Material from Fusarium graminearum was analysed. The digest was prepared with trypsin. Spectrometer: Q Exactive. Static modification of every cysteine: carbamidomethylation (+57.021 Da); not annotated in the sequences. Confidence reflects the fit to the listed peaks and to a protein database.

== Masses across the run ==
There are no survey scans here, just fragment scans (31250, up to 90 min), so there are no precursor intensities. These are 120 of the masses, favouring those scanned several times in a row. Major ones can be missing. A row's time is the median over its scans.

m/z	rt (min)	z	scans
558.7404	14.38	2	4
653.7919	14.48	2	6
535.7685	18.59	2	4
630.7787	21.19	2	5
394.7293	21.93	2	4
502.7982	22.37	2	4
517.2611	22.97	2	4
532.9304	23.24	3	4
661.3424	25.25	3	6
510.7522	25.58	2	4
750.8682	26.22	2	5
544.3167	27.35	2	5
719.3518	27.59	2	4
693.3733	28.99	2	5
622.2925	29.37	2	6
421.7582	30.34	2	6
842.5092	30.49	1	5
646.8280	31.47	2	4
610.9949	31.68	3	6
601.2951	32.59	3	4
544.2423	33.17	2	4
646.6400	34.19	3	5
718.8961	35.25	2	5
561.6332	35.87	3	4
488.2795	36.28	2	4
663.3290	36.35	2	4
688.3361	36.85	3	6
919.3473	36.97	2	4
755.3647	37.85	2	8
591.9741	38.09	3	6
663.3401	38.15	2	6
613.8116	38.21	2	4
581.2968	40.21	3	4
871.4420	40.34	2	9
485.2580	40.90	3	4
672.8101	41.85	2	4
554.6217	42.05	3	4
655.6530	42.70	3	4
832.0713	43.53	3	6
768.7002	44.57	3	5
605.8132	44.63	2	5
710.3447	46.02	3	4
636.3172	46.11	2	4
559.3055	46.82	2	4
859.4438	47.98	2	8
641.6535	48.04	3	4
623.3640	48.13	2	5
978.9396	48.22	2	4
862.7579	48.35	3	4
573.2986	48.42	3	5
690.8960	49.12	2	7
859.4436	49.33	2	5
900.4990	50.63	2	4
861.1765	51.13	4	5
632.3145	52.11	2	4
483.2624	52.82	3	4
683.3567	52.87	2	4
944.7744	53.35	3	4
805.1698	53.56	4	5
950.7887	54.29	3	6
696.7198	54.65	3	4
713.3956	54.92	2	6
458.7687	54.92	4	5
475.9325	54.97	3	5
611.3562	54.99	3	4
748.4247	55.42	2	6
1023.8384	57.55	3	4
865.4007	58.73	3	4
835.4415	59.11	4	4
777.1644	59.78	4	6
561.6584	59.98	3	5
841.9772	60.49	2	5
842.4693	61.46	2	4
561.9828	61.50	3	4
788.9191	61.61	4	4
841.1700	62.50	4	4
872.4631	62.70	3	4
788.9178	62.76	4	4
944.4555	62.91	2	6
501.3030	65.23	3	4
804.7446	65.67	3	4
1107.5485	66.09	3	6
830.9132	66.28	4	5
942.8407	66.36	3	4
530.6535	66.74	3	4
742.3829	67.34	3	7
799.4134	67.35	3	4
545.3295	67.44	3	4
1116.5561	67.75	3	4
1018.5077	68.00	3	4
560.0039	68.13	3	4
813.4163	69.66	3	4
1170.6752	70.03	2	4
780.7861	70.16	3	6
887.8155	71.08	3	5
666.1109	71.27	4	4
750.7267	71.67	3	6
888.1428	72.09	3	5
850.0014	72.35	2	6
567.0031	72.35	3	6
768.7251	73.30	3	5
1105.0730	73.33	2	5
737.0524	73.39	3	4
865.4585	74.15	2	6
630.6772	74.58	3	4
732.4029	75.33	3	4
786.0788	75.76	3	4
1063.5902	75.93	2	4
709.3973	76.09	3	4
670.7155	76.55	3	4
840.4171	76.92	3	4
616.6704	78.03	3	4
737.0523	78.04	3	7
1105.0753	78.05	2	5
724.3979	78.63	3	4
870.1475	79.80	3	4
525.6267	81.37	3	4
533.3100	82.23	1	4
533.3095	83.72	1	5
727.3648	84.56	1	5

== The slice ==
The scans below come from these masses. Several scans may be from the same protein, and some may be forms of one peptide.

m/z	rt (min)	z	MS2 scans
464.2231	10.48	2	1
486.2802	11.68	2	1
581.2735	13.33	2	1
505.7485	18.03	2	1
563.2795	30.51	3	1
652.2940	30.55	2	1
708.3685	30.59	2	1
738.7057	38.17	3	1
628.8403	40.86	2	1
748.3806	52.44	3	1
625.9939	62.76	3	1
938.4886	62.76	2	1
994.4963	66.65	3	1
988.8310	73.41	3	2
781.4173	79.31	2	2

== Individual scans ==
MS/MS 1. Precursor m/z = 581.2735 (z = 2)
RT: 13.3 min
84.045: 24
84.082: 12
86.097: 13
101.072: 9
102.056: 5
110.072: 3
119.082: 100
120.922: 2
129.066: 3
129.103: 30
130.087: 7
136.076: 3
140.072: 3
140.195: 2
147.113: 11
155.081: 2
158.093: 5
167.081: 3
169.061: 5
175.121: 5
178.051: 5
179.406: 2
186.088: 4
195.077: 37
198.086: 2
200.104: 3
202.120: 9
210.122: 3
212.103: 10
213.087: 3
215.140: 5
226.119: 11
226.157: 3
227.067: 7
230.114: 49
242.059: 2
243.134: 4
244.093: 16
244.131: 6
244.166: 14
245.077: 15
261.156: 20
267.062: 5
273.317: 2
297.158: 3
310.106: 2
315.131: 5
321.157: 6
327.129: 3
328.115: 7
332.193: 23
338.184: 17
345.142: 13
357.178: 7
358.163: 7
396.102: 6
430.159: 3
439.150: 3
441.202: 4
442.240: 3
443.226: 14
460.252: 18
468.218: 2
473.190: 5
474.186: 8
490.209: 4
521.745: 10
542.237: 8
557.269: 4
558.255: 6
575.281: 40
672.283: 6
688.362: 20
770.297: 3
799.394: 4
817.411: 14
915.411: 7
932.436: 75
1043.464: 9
Proposed sequence: TQDEIDQANK - 99%
Peaks accounted for:
  84.045 immonium E-H2O
  84.082 immonium K-NH3
  86.097 immonium L/I
  101.072 immonium Q
  102.056 immonium E
  129.103 y1-H2O
  130.087 y1-NH3
  147.113 y1
  158.093 int(AN-CO)
  186.088 int(AN)
  200.104 int(QA)
  202.120 a2
  212.103 b2-H2O
  213.087 b2-NH3
  215.140 int(EI-CO)
  227.067 int(DE-H2O)
  230.114 b2
  243.134 int(EI)
  244.093 int(QD)
  244.131 y2-NH3
  245.077 int(DE)
  261.156 y2
  315.131 int(DQA)
  327.129 b3-H2O
  328.115 b3-NH3
  332.193 y3
  345.142 b3
  357.178 int(IDQ)
  358.163 int(DEI)
  442.240 y4-H2O
  443.226 y4-NH3
  460.252 y4
  473.190 int(DEID)
  474.186 b4
  521.745 y9-H2O++
  557.269 y5-H2O
  558.255 y5-NH3
  575.281 y5
  688.362 y6
  799.394 y7-H2O
  817.411 y7
  915.411 y8-NH3
  932.436 y8
  1043.464 y9-NH3

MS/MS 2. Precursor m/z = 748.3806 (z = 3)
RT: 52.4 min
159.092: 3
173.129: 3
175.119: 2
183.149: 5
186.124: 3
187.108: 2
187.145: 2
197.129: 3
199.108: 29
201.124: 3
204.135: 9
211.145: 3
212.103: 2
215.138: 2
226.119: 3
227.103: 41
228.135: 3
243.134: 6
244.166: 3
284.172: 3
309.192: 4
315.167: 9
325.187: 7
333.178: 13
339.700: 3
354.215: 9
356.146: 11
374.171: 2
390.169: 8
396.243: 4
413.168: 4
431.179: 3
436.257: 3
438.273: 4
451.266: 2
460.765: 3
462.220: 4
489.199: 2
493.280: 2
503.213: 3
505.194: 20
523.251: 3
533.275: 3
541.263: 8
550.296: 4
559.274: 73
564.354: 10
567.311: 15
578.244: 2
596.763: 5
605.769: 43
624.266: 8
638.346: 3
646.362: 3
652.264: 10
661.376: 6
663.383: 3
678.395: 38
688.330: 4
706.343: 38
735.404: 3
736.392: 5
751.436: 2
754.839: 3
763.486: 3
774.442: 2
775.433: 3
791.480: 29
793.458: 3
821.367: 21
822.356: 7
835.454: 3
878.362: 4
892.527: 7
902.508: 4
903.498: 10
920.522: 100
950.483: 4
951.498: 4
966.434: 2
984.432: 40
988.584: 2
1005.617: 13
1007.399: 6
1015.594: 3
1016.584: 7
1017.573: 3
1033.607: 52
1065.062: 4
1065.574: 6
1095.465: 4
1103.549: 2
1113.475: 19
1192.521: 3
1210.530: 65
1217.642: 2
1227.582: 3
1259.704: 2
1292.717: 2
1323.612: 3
Proposed sequence: KGPAPLNLEIPEYDFPEEGK - 99%
Peaks accounted for:
  183.149 int(PL-CO)
  186.124 b2
  187.108 y2-NH3
  199.108 int(PE-CO)
  204.135 y2
  211.145 int(PL)
  215.138 int(LE-CO)
  226.119 int(GPA)
  227.103 int(PE)
  228.135 int(LN)
  243.134 int(LE)
  315.167 y3-H2O
  325.187 int(PLN)
  333.178 y3
  339.700 b7++
  354.215 b4
  356.146 int(PEE)
  374.171 int(FPE)
  390.169 int(PEY)
  396.243 b8++
  413.168 int(PEEG)
  438.273 int(PLNL)
  451.266 b5
  460.765 b9++
  462.220 y4
  489.199 int(DFPE)
  493.280 int(PAPLN)
  503.213 int(FPEE)
  505.194 int(PEYD)
  541.263 y5-H2O
  559.274 y5
  564.354 b6
  596.763 y10-H2O++
  605.769 y10++
  652.264 int(PEYDF)
  678.395 b7
  688.330 y6-H2O
  706.343 y6
  763.486 a8
  791.480 b8
  821.367 y7
  892.527 a9
  902.508 b9-H2O
  903.498 b9-NH3
  920.522 b9
  984.432 y8
  1005.617 a10
  1015.594 b10-H2O
  1016.584 b10-NH3
  1033.607 b10
  1095.465 y9-H2O
  1113.475 y9
  1192.521 y10-H2O
  1210.530 y10
  1259.704 b12
  1323.612 y11

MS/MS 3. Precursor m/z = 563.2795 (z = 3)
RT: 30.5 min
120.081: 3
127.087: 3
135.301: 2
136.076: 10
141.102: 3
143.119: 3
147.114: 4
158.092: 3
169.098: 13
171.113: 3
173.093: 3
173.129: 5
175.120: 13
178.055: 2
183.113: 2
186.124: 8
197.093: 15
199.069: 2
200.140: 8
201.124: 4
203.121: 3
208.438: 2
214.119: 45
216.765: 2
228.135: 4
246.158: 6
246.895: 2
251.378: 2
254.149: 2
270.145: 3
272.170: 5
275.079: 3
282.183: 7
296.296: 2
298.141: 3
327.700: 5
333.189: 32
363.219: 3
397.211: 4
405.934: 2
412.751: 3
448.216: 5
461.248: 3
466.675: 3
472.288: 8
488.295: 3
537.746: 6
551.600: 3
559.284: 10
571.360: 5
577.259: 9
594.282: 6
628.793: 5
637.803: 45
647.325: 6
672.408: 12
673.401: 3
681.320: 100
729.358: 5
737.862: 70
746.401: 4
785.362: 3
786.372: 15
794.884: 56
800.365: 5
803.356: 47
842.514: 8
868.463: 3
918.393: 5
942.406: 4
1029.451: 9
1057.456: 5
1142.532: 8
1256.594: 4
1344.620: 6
Proposed sequence: VNISSLRDPEEDSAR - 99%
Peaks accounted for:
  158.092 y1-NH3
  173.129 int(IS-CO)
  175.120 y1
  183.113 int(IS-H2O)
  186.124 a2
  197.093 b2-NH3
  200.140 int(NI-CO)
  201.124 int(IS)
  214.119 b2
  228.135 int(NI)
  246.158 y2
  333.189 y3
  397.211 b4-NH3
  448.216 y4
  537.746 y9++
  577.259 y5
  594.282 y10++
  628.793 y11-H2O++
  637.803 y11++
  681.320 y12++
  737.862 y13++
  786.372 y14-NH3++
  794.884 y14++
  803.356 y7
  868.463 b8-NH3
  1057.456 y9-NH3
  1256.594 y11-H2O

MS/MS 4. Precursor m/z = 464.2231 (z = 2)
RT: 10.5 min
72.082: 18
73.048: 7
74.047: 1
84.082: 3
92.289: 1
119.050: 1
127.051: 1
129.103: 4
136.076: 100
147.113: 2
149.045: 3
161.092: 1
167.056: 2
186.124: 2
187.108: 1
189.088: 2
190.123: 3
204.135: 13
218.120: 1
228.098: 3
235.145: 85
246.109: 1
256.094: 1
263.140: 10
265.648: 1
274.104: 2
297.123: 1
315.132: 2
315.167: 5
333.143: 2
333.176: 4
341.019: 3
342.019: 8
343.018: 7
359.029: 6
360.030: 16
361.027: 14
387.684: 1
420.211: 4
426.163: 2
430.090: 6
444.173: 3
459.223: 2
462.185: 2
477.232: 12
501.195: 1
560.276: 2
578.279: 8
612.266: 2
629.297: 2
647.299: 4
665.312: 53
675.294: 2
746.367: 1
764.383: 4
Proposed sequence: YVSTGSEGK - 99%
Peaks accounted for:
  72.082 immonium V
  84.082 immonium K-NH3
  129.103 y1-H2O
  136.076 immonium Y
  147.113 y1
  161.092 int(ST-CO)
  186.124 y2-H2O
  187.108 y2-NH3
  189.088 int(ST)
  204.135 y2
  228.098 int(STG-H2O)
  235.145 a2
  246.109 int(STG)
  256.094 int(GSE-H2O)
  263.140 b2
  274.104 int(GSE)
  315.167 y3-H2O
  333.143 int(STGS)
  333.176 y3
  420.211 y4
  459.223 y5-H2O
  477.232 y5
  578.279 y6
  647.299 y7-H2O
  665.312 y7
  746.367 y8-H2O
  764.383 y8

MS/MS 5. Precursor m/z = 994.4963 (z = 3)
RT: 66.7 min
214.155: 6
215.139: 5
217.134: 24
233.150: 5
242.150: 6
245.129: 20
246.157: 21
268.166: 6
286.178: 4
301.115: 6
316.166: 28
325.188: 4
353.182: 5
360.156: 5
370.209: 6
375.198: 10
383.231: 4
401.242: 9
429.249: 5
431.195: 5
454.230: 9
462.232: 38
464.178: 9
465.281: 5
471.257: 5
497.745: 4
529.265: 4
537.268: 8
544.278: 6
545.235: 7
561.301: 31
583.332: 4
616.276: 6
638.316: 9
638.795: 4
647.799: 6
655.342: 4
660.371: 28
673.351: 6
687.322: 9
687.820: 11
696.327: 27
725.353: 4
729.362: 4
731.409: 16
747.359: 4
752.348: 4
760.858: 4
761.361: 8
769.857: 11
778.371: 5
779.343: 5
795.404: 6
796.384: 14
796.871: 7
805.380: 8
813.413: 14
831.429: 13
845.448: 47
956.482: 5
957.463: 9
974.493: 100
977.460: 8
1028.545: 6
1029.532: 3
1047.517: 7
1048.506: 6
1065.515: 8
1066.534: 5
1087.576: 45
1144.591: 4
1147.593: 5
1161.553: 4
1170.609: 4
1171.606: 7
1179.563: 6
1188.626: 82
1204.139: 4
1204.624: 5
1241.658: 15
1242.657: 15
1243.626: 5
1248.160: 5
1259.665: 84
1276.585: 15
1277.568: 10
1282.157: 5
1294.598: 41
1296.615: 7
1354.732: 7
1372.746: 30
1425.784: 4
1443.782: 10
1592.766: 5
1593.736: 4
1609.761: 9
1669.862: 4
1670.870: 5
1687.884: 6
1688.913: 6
Proposed sequence: QLGATTTSAYANDPFAIATIENAVVSEAR - 99%
Peaks accounted for:
  214.155 a2
  215.139 int(TI)
  217.134 int(PF-CO)
  242.150 b2
  245.129 int(PF)
  246.157 y2
  268.166 int(IAT-H2O)
  286.178 int(IAT)
  301.115 int(AND)
  316.166 int(PFA)
  353.182 b4-NH3
  360.156 int(DPF)
  370.209 b4
  375.198 y3
  429.249 int(PFAI)
  431.195 int(DPFA)
  454.230 b5-NH3
  462.232 y4
  464.178 int(YAND)
  471.257 b5
  544.278 y5-NH3
  561.301 y5
  655.342 b7-H2O
  660.371 y6
  673.351 b7
  731.409 y7
  813.413 b9-H2O
  831.429 b9
  845.448 y8
  956.482 y9-H2O
  957.463 y9-NH3
  974.493 y9
  977.460 b10-NH3
  1047.517 b11-H2O
  1048.506 b11-NH3
  1065.515 b11
  1087.576 y10
  1161.553 b12-H2O
  1170.609 y11-H2O
  1171.606 y11-NH3
  1179.563 b12
  1188.626 y11
  1241.658 y12-H2O
  1242.657 y12-H2O isotope
  1259.665 y12
  1276.585 b13-H2O
  1277.568 b13-NH3
  1294.598 b13
  1354.732 y13-H2O
  1372.746 y13
  1425.784 y14-H2O
  1443.782 y14
  1609.761 b16
  1670.870 y16-NH3

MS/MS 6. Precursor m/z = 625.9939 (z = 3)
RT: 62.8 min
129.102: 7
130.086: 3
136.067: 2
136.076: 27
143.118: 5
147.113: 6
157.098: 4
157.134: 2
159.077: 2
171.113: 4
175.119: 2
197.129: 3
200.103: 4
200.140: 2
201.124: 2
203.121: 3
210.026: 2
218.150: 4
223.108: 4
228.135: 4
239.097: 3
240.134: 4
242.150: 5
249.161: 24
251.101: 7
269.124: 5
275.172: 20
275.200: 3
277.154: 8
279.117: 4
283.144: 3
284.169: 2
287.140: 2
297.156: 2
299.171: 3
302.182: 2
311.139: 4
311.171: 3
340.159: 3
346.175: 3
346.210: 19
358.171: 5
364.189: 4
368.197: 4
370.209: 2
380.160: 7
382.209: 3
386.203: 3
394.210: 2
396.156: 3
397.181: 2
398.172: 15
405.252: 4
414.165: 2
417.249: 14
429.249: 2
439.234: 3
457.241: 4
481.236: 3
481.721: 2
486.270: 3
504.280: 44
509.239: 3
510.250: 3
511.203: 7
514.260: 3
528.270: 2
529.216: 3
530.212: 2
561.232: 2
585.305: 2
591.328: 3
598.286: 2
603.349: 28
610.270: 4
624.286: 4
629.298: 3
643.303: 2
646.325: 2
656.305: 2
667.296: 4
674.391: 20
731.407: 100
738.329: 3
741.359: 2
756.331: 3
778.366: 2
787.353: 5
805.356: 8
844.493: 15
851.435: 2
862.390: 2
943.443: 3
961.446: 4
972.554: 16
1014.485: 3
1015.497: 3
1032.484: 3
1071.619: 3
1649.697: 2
Proposed sequence: LYSYFMVGALGAVSAAGAK - 99%
Peaks accounted for:
  129.102 y1-H2O
  130.086 y1-NH3
  136.076 immonium Y
  143.118 int(LG-CO)
  147.113 y1
  157.098 int(VG)
  159.077 int(SA)
  171.113 int(LG)
  200.103 int(AAG)
  200.140 y2-H2O
  201.124 y2-NH3
  218.150 y2
  223.108 int(YS-CO)
  228.135 int(VGA)
  242.150 int(GAL)
  249.161 a2
  251.101 int(YS)
  275.172 y3
  277.154 b2
  279.117 int(FM)
  283.144 int(YF-CO)
  299.171 int(GALG)
  302.182 y7++
  311.139 int(YF)
  346.175 b3-H2O
  346.210 y4
  364.189 b3
  380.160 int(SYF-H2O)
  396.156 int(YSY-H2O)
  398.172 int(SYF)
  414.165 int(YSY)
  417.249 y5
  486.270 y6-H2O
  504.280 y6
  509.239 b4-H2O
  529.216 int(SYFM)
  561.232 int(YSYF)
  603.349 y7
  656.305 b5-H2O
  674.391 y8
  731.407 y9
  787.353 b6-H2O
  805.356 b6
  844.493 y10
  943.443 b8-H2O
  961.446 b8
  972.554 y12
  1014.485 b9-H2O
  1015.497 b9-H2O isotope
  1032.484 b9
  1071.619 y13

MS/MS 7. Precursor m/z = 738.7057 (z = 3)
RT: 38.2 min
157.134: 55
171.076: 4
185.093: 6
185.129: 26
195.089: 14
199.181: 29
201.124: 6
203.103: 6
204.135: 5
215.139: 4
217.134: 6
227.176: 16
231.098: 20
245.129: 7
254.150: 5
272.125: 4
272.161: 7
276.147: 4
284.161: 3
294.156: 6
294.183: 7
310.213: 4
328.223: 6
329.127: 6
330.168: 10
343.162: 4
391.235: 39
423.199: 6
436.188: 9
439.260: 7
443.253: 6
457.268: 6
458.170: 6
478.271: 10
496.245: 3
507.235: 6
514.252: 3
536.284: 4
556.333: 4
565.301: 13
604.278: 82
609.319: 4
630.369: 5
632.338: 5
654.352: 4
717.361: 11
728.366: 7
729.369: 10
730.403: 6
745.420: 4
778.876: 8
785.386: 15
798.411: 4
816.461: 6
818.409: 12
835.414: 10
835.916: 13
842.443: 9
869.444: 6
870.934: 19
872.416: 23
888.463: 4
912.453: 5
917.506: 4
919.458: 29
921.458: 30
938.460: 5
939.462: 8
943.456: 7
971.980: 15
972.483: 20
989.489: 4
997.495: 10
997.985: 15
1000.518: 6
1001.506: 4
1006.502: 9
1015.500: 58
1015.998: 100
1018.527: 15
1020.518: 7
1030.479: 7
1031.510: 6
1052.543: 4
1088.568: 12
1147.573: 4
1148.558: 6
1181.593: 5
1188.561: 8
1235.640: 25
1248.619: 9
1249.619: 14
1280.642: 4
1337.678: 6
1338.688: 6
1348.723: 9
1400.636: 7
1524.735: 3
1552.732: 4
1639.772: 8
Proposed sequence: ALSTTAIRPDSASASGYSSPFK - 99%
Peaks accounted for:
  157.134 a2
  185.129 b2
  254.150 b3-H2O
  272.125 int(SSP)
  272.161 b3
  294.183 y2
  391.235 y3
  478.271 y4
  507.235 y10-NH3++
  565.301 y5
  728.366 y6
  778.876 y15++
  785.386 y7
  835.414 y16++
  835.916 y16++ isotope
  870.934 y17++
  872.416 y8
  912.453 b19++
  921.458 y18++
  943.456 y9
  971.980 y19++
  972.483 y19++ isotope
  1006.502 y20-H2O++
  1015.500 y20++
  1015.998 y20++ isotope
  1030.479 y10
  1188.561 y12
  1400.636 y14
Apparently also in the isolation window: HGVEIGGFAVDSTGK, charge 2, m/z 737.37; its peaks: b2 195.089, y2 204.135, b3 294.156, b4 423.199, b5 536.284, y10 938.460

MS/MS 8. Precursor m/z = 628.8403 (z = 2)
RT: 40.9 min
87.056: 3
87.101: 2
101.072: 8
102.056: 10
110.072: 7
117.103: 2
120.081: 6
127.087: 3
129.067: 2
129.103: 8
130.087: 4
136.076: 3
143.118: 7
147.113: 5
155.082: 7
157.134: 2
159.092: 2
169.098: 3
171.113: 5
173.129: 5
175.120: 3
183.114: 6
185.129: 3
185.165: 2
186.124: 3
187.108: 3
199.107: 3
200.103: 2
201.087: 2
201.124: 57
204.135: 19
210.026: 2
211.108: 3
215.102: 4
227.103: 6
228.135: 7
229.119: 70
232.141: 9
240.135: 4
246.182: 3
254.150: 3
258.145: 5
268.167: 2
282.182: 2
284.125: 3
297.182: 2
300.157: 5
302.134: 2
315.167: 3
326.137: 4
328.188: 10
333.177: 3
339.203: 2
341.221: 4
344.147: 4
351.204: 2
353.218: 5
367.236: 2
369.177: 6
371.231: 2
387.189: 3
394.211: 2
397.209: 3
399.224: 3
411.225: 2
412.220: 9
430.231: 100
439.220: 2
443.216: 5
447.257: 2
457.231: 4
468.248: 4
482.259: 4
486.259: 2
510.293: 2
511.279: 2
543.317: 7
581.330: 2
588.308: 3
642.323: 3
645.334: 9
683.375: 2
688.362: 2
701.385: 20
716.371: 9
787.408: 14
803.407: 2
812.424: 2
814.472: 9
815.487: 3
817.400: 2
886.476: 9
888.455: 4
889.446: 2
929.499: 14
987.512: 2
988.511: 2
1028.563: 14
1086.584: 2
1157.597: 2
Proposed sequence: VEVDLASIPEGK - 99%
Peaks accounted for:
  102.056 immonium E
  129.103 y1-H2O
  130.087 y1-NH3
  147.113 y1
  157.134 int(LA-CO)
  185.129 int(LA)
  186.124 y2-H2O
  187.108 y2-NH3
  199.107 int(PE-CO)
  201.124 a2
  204.135 y2
  211.108 b2-H2O
  215.102 int(VD)
  227.103 int(PE)
  229.119 b2
  284.125 int(PEG)
  300.157 int(DLA)
  315.167 y3-H2O
  326.137 int(EVD-H2O)
  328.188 b3
  333.177 y3
  344.147 int(EVD)
  387.189 int(DLAS)
  397.209 int(IPEG)
  399.224 y8-NH3++
  412.220 y4-H2O
  430.231 y4
  443.216 b4
  457.231 int(EVDL)
  543.317 y5
  683.375 y7-H2O
  701.385 y7
  814.472 y8
  929.499 y9
  1028.563 y10
  1157.597 y11
Apparently also in the isolation window: GPIVAEAEEAIR, charge 2, m/z 627.84; its peaks: b2 155.082, y1 175.120, b3 268.167, b4 367.236, y6 688.362, y9 987.512

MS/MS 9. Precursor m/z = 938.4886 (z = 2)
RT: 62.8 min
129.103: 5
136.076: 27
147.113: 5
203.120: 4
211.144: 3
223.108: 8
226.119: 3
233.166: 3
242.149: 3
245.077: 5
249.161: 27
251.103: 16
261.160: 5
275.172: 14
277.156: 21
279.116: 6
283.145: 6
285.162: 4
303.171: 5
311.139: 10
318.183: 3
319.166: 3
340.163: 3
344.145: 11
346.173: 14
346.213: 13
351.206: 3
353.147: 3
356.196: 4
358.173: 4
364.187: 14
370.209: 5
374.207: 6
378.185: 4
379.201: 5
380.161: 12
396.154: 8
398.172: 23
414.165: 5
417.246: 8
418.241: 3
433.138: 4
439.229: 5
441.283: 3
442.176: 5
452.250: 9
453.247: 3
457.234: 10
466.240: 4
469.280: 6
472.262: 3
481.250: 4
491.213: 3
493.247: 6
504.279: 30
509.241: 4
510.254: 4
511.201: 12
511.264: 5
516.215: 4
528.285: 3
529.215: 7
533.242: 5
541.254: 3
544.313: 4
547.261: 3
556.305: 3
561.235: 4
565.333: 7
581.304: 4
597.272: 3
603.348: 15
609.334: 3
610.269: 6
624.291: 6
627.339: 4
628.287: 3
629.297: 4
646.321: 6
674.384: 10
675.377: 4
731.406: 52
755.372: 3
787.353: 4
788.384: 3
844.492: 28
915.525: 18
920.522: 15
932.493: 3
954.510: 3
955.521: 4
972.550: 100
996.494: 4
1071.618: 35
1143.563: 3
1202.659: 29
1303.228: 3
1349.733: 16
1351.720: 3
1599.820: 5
The same neutral mass as scan 6, at another charge and at about the same time. Recurring here: that scan's y5, y6, y7, y8, y9, y10, y12 and y13.
Proposed sequence: LYSYFMVGALGAVSAAGAK - 99%
Peaks accounted for:
  129.103 y1-H2O
  136.076 immonium Y
  147.113 y1
  223.108 int(YS-CO)
  242.149 int(GAL)
  249.161 a2
  251.103 int(YS)
  275.172 y3
  277.156 b2
  279.116 int(FM)
  283.145 int(YF-CO)
  311.139 int(YF)
  346.173 b3-H2O
  346.213 y4
  364.187 b3
  378.185 int(FMV)
  380.161 int(SYF-H2O)
  396.154 int(YSY-H2O)
  398.172 int(SYF)
  414.165 int(YSY)
  417.246 y5
  504.279 y6
  509.241 b4-H2O
  529.215 int(SYFM)
  561.235 int(YSYF)
  603.348 y7
  674.384 y8
  731.406 y9
  787.353 b6-H2O
  844.492 y10
  915.525 y11
  955.521 y12-NH3
  972.550 y12
  1071.618 y13
  1202.659 y14
  1349.733 y15
  1599.820 y17

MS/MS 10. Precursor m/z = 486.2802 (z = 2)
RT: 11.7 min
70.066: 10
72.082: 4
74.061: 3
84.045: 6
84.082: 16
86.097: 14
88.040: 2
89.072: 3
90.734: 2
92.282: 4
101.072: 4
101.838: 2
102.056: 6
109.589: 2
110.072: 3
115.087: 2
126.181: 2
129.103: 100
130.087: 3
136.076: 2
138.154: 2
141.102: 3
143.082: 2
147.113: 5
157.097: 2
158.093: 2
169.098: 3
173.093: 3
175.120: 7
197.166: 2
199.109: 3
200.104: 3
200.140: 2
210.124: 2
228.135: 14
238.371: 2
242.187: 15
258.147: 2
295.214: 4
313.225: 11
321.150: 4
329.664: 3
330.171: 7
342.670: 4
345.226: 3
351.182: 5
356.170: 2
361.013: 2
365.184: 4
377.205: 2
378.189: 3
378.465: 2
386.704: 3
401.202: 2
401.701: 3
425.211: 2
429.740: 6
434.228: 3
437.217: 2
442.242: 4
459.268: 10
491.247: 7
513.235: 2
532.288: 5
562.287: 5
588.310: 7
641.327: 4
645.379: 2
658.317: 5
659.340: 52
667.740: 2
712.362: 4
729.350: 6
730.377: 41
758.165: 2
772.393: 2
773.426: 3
Proposed sequence: LKAPAGGTEK - 99%
Peaks accounted for:
  70.066 immonium P
  74.061 immonium T
  84.045 immonium E-H2O
  84.082 immonium K-NH3
  86.097 immonium L/I
  102.056 immonium E
  129.103 y1-H2O
  130.087 y1-NH3
  147.113 y1
  242.187 b2
  258.147 y2-H2O
  295.214 b3-H2O
  313.225 b3
  330.171 y7++
  377.205 y3
  429.740 y9++
  434.228 y4
  491.247 y5
  513.235 int(PAGGTE)
  562.287 y6
  641.327 y7-H2O
  659.340 y7
  712.362 y8-H2O
  730.377 y8
Apparently also in the isolation window: KREEDAAAENAVR, charge 3, m/z 486.92; its peaks: y1 175.120, y3 345.226, y4 459.268, y5 588.310, b5 658.317

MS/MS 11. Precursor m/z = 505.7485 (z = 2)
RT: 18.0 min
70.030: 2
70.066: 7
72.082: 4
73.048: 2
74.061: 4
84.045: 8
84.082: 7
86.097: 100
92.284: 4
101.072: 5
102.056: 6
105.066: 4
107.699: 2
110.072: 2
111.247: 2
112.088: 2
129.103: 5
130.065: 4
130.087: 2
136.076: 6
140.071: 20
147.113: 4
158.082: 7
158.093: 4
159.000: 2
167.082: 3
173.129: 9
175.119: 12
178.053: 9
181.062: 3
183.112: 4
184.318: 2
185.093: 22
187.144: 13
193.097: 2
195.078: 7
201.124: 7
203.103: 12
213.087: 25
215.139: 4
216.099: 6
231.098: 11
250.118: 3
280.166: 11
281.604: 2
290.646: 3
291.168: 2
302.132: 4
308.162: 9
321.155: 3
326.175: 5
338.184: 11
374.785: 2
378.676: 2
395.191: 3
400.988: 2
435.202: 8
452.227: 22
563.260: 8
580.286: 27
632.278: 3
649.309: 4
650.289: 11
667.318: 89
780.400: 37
Proposed sequence: ETLSQNYR - 99%
Peaks accounted for:
  74.061 immonium T
  84.045 immonium E-H2O
  86.097 immonium L/I
  101.072 immonium Q
  102.056 a1
  112.088 immonium R-NH3
  136.076 immonium Y
  158.093 y1-NH3
  173.129 int(LS-CO)
  175.119 y1
  183.112 int(LS-H2O)
  187.144 int(TL-CO)
  201.124 int(LS)
  203.103 a2
  213.087 b2-H2O
  215.139 int(TL)
  216.099 int(SQ)
  231.098 b2
  290.646 y4++
  321.155 y2-NH3
  326.175 b3-H2O
  338.184 y2
  435.202 y3-NH3
  452.227 y3
  563.260 y4-NH3
  580.286 y4
  649.309 y5-H2O
  650.289 y5-NH3
  667.318 y5
  780.400 y6

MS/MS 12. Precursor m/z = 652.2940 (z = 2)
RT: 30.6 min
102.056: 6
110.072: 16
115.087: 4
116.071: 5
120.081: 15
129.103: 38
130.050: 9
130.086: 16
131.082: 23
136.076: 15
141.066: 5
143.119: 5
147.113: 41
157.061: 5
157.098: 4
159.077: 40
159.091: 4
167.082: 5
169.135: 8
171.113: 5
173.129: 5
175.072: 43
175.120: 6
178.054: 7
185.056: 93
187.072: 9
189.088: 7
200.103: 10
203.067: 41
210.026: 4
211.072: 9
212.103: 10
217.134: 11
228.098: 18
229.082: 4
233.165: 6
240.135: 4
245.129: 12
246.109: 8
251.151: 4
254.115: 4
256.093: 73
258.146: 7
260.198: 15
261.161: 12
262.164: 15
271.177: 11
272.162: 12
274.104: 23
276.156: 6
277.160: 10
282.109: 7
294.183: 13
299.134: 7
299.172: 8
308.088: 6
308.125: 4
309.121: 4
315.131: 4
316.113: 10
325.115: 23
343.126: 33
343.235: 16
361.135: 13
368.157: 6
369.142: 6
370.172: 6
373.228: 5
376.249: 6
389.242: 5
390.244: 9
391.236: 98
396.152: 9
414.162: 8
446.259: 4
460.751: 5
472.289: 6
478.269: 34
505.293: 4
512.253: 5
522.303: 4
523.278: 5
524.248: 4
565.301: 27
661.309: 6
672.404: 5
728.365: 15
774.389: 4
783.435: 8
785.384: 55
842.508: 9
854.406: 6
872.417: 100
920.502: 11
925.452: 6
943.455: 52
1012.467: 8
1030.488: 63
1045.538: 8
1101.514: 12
Against scan 7, this peptide measures about 910.52 Da lighter. The peaks in common include scan 7's y3, y4, y5, y6, y7, y8, y9 and y10.
Proposed sequence: DSASASGYSSPFK - 99%
Peaks accounted for:
  120.081 immonium F
  129.103 y1-H2O
  130.086 y1-NH3
  131.082 int(SA-CO)
  136.076 immonium Y
  141.066 int(SA-H2O)
  147.113 y1
  159.077 int(SA)
  175.072 a2
  185.056 b2-H2O
  203.067 b2
  217.134 int(PF-CO)
  245.129 int(PF)
  246.109 a3
  256.093 b3-H2O
  274.104 b3
  294.183 y2
  308.125 int(SGY)
  343.126 b4-H2O
  361.135 b4
  391.236 y3
  414.162 b5-H2O
  478.269 y4
  565.301 y5
  728.365 y6
  785.384 y7
  854.406 y8-H2O
  872.417 y8
  925.452 y9-H2O
  943.455 y9
  1012.467 y10-H2O
  1030.488 y10
  1101.514 y11

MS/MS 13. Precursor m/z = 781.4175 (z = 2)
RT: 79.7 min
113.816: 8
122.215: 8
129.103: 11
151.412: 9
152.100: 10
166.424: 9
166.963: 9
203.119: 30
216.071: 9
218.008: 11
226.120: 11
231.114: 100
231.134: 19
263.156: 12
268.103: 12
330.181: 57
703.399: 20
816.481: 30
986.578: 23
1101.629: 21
Proposed sequence: MVTGDNKITAEAIAK - 60%
Peaks accounted for:
  129.103 y1-H2O
  203.119 a2
  231.114 b2
  703.399 y7
  816.481 y8

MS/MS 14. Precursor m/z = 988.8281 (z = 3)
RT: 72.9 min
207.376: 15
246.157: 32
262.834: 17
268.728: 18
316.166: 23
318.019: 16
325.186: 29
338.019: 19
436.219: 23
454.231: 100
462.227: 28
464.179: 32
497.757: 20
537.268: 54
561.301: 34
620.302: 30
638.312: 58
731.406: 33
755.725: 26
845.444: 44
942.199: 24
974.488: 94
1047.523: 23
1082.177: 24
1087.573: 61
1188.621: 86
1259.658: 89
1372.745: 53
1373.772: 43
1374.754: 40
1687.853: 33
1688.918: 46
Relative to scan 5, the neutral mass is about 17.00 Da lighter. Recurring here: that scan's y5, y7, y8, y9, y10, y11, y12 and y13.
Proposed sequence: [Gln->pyro-Glu]-QLGATTTSAYANDPFAIATIENAVVSEAR - 90%
Peaks accounted for:
  246.157 y2
  316.166 int(PFA)
  436.219 b5-H2O
  454.231 b5
  462.227 y4
  464.179 int(YAND)
  537.268 b6-H2O
  561.301 y5
  638.312 b7-H2O
  731.406 y7
  845.444 y8
  974.488 y9
  1087.573 y10
  1188.621 y11
  1259.658 y12
  1372.745 y13

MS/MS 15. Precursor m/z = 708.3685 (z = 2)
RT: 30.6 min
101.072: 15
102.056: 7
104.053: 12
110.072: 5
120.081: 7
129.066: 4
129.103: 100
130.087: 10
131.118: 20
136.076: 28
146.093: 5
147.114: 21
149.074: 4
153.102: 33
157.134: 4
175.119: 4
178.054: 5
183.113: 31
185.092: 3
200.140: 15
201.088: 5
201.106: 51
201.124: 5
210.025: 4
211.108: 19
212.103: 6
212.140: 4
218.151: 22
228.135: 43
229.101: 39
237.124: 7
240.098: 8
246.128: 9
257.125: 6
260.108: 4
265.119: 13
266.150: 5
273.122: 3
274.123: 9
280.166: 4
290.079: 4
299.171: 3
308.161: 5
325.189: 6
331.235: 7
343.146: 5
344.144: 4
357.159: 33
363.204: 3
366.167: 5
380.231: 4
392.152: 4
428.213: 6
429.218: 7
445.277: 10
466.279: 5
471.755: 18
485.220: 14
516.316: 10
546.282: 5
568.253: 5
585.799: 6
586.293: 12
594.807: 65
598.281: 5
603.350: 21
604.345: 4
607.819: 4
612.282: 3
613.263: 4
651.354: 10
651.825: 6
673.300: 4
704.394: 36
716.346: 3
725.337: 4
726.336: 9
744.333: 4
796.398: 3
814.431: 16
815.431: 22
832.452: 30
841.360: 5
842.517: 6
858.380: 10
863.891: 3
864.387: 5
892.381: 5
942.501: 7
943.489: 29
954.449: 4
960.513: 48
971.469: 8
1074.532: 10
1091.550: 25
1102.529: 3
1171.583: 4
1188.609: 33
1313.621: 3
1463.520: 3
Proposed sequence: LNPMQQTSANIAK - 99%
Peaks accounted for:
  101.072 immonium Q
  104.053 immonium M
  129.103 y1-H2O
  130.087 y1-NH3
  147.114 y1
  200.140 a2
  201.106 int(PM-CO)
  201.124 y2-NH3
  211.108 b2-NH3
  212.103 int(NP)
  218.151 y2
  228.135 b2
  229.101 int(PM)
  257.125 int(QQ)
  260.108 int(MQ)
  273.122 int(SAN)
  299.171 int(ANI)
  308.161 b3-NH3
  325.189 b3
  331.235 y3
  343.146 int(NPM)
  357.159 int(PMQ)
  445.277 y4
  471.755 y9-H2O++
  485.220 int(PMQQ)
  516.316 y5
  546.282 y10++
  585.799 y11-H2O++
  586.293 y11-NH3++
  594.807 y11++
  603.350 y6
  651.825 y12++
  673.300 int(PMQQTS)
  704.394 y7
  814.431 y8-H2O
  815.431 y8-NH3
  832.452 y8
  942.501 y9-H2O
  943.489 y9-NH3
  954.449 b9-NH3
  960.513 y9
  971.469 b9
  1074.532 y10-NH3
  1091.550 y10
  1171.583 y11-NH3
  1188.609 y11

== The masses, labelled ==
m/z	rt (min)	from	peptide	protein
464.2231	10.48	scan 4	YVSTGSEGK	Cytochrome b-c1 complex subunit Rieske, mitochondrial (A0A4E9E3W2)
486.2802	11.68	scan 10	LKAPAGGTEK	Nucleolar protein 16 (A0A2H3HQV9)
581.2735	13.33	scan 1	TQDEIDQANK	Cytochrome b-c1 complex subunit Rieske, mitochondrial (A0A4E9E3W2)
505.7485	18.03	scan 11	ETLSQNYR	Nucleolar protein 16 (A0A2H3HQV9)
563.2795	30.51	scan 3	VNISSLRDPEEDSAR	Cytochrome b-c1 complex subunit Rieske, mitochondrial (A0A4E9E3W2)
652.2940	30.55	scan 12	DSASASGYSSPFK	Cytochrome b-c1 complex subunit Rieske, mitochondrial (A0A4E9E3W2)
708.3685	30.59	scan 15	LNPMQQTSANIAK	Nucleolar protein 16 (A0A2H3HQV9)
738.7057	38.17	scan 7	ALSTTAIRPDSASASGYSSPFK	Cytochrome b-c1 complex subunit Rieske, mitochondrial (A0A4E9E3W2)
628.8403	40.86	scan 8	VEVDLASIPEGK	Cytochrome b-c1 complex subunit Rieske, mitochondrial (A0A4E9E3W2)
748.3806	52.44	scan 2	KGPAPLNLEIPEYDFPEEGK	Cytochrome b-c1 complex subunit Rieske, mitochondrial (A0A4E9E3W2)
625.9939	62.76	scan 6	LYSYFMVGALGAVSAAGAK	Cytochrome b-c1 complex subunit Rieske, mitochondrial (A0A4E9E3W2)
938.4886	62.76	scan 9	LYSYFMVGALGAVSAAGAK	Cytochrome b-c1 complex subunit Rieske, mitochondrial (A0A4E9E3W2)
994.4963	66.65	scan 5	QLGATTTSAYANDPFAIATIENAVVSEAR	Nucleolar protein 16 (A0A2H3HQV9)
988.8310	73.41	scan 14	[Gln->pyro-Glu]-QLGATTTSAYANDPFAIATIENAVVSEAR	Nucleolar protein 16 (A0A2H3HQV9)
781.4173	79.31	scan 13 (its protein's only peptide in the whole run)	MVTGDNKITAEAIAK (uncertain)	Calcium-transporting ATPase (A0A2H3FTA2), if the peptide is right (rests on one peptide)

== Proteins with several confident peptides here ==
- Scans 1, 2, 3, 4, 6, 7, 8, 9 and 12: 8 peptides of Cytochrome b-c1 complex subunit Rieske, mitochondrial (FUG_LOCUS337066, A0A4E9E3W2, Gibberella zeae). These scans cover residues 1242-1263, 1279-1287, 1290-1308, 1330-1341, 1358-1382 and 1429-1448 of its 1452 residues.
- Scans 5, 10, 11, 14 and 15: 4 peptides of Nucleolar protein 16 (FUG_LOCUS89389, A0A2H3HQV9, Gibberella zeae). These scans cover residues 43-50, 58-96 and 200-212 of its 223 residues.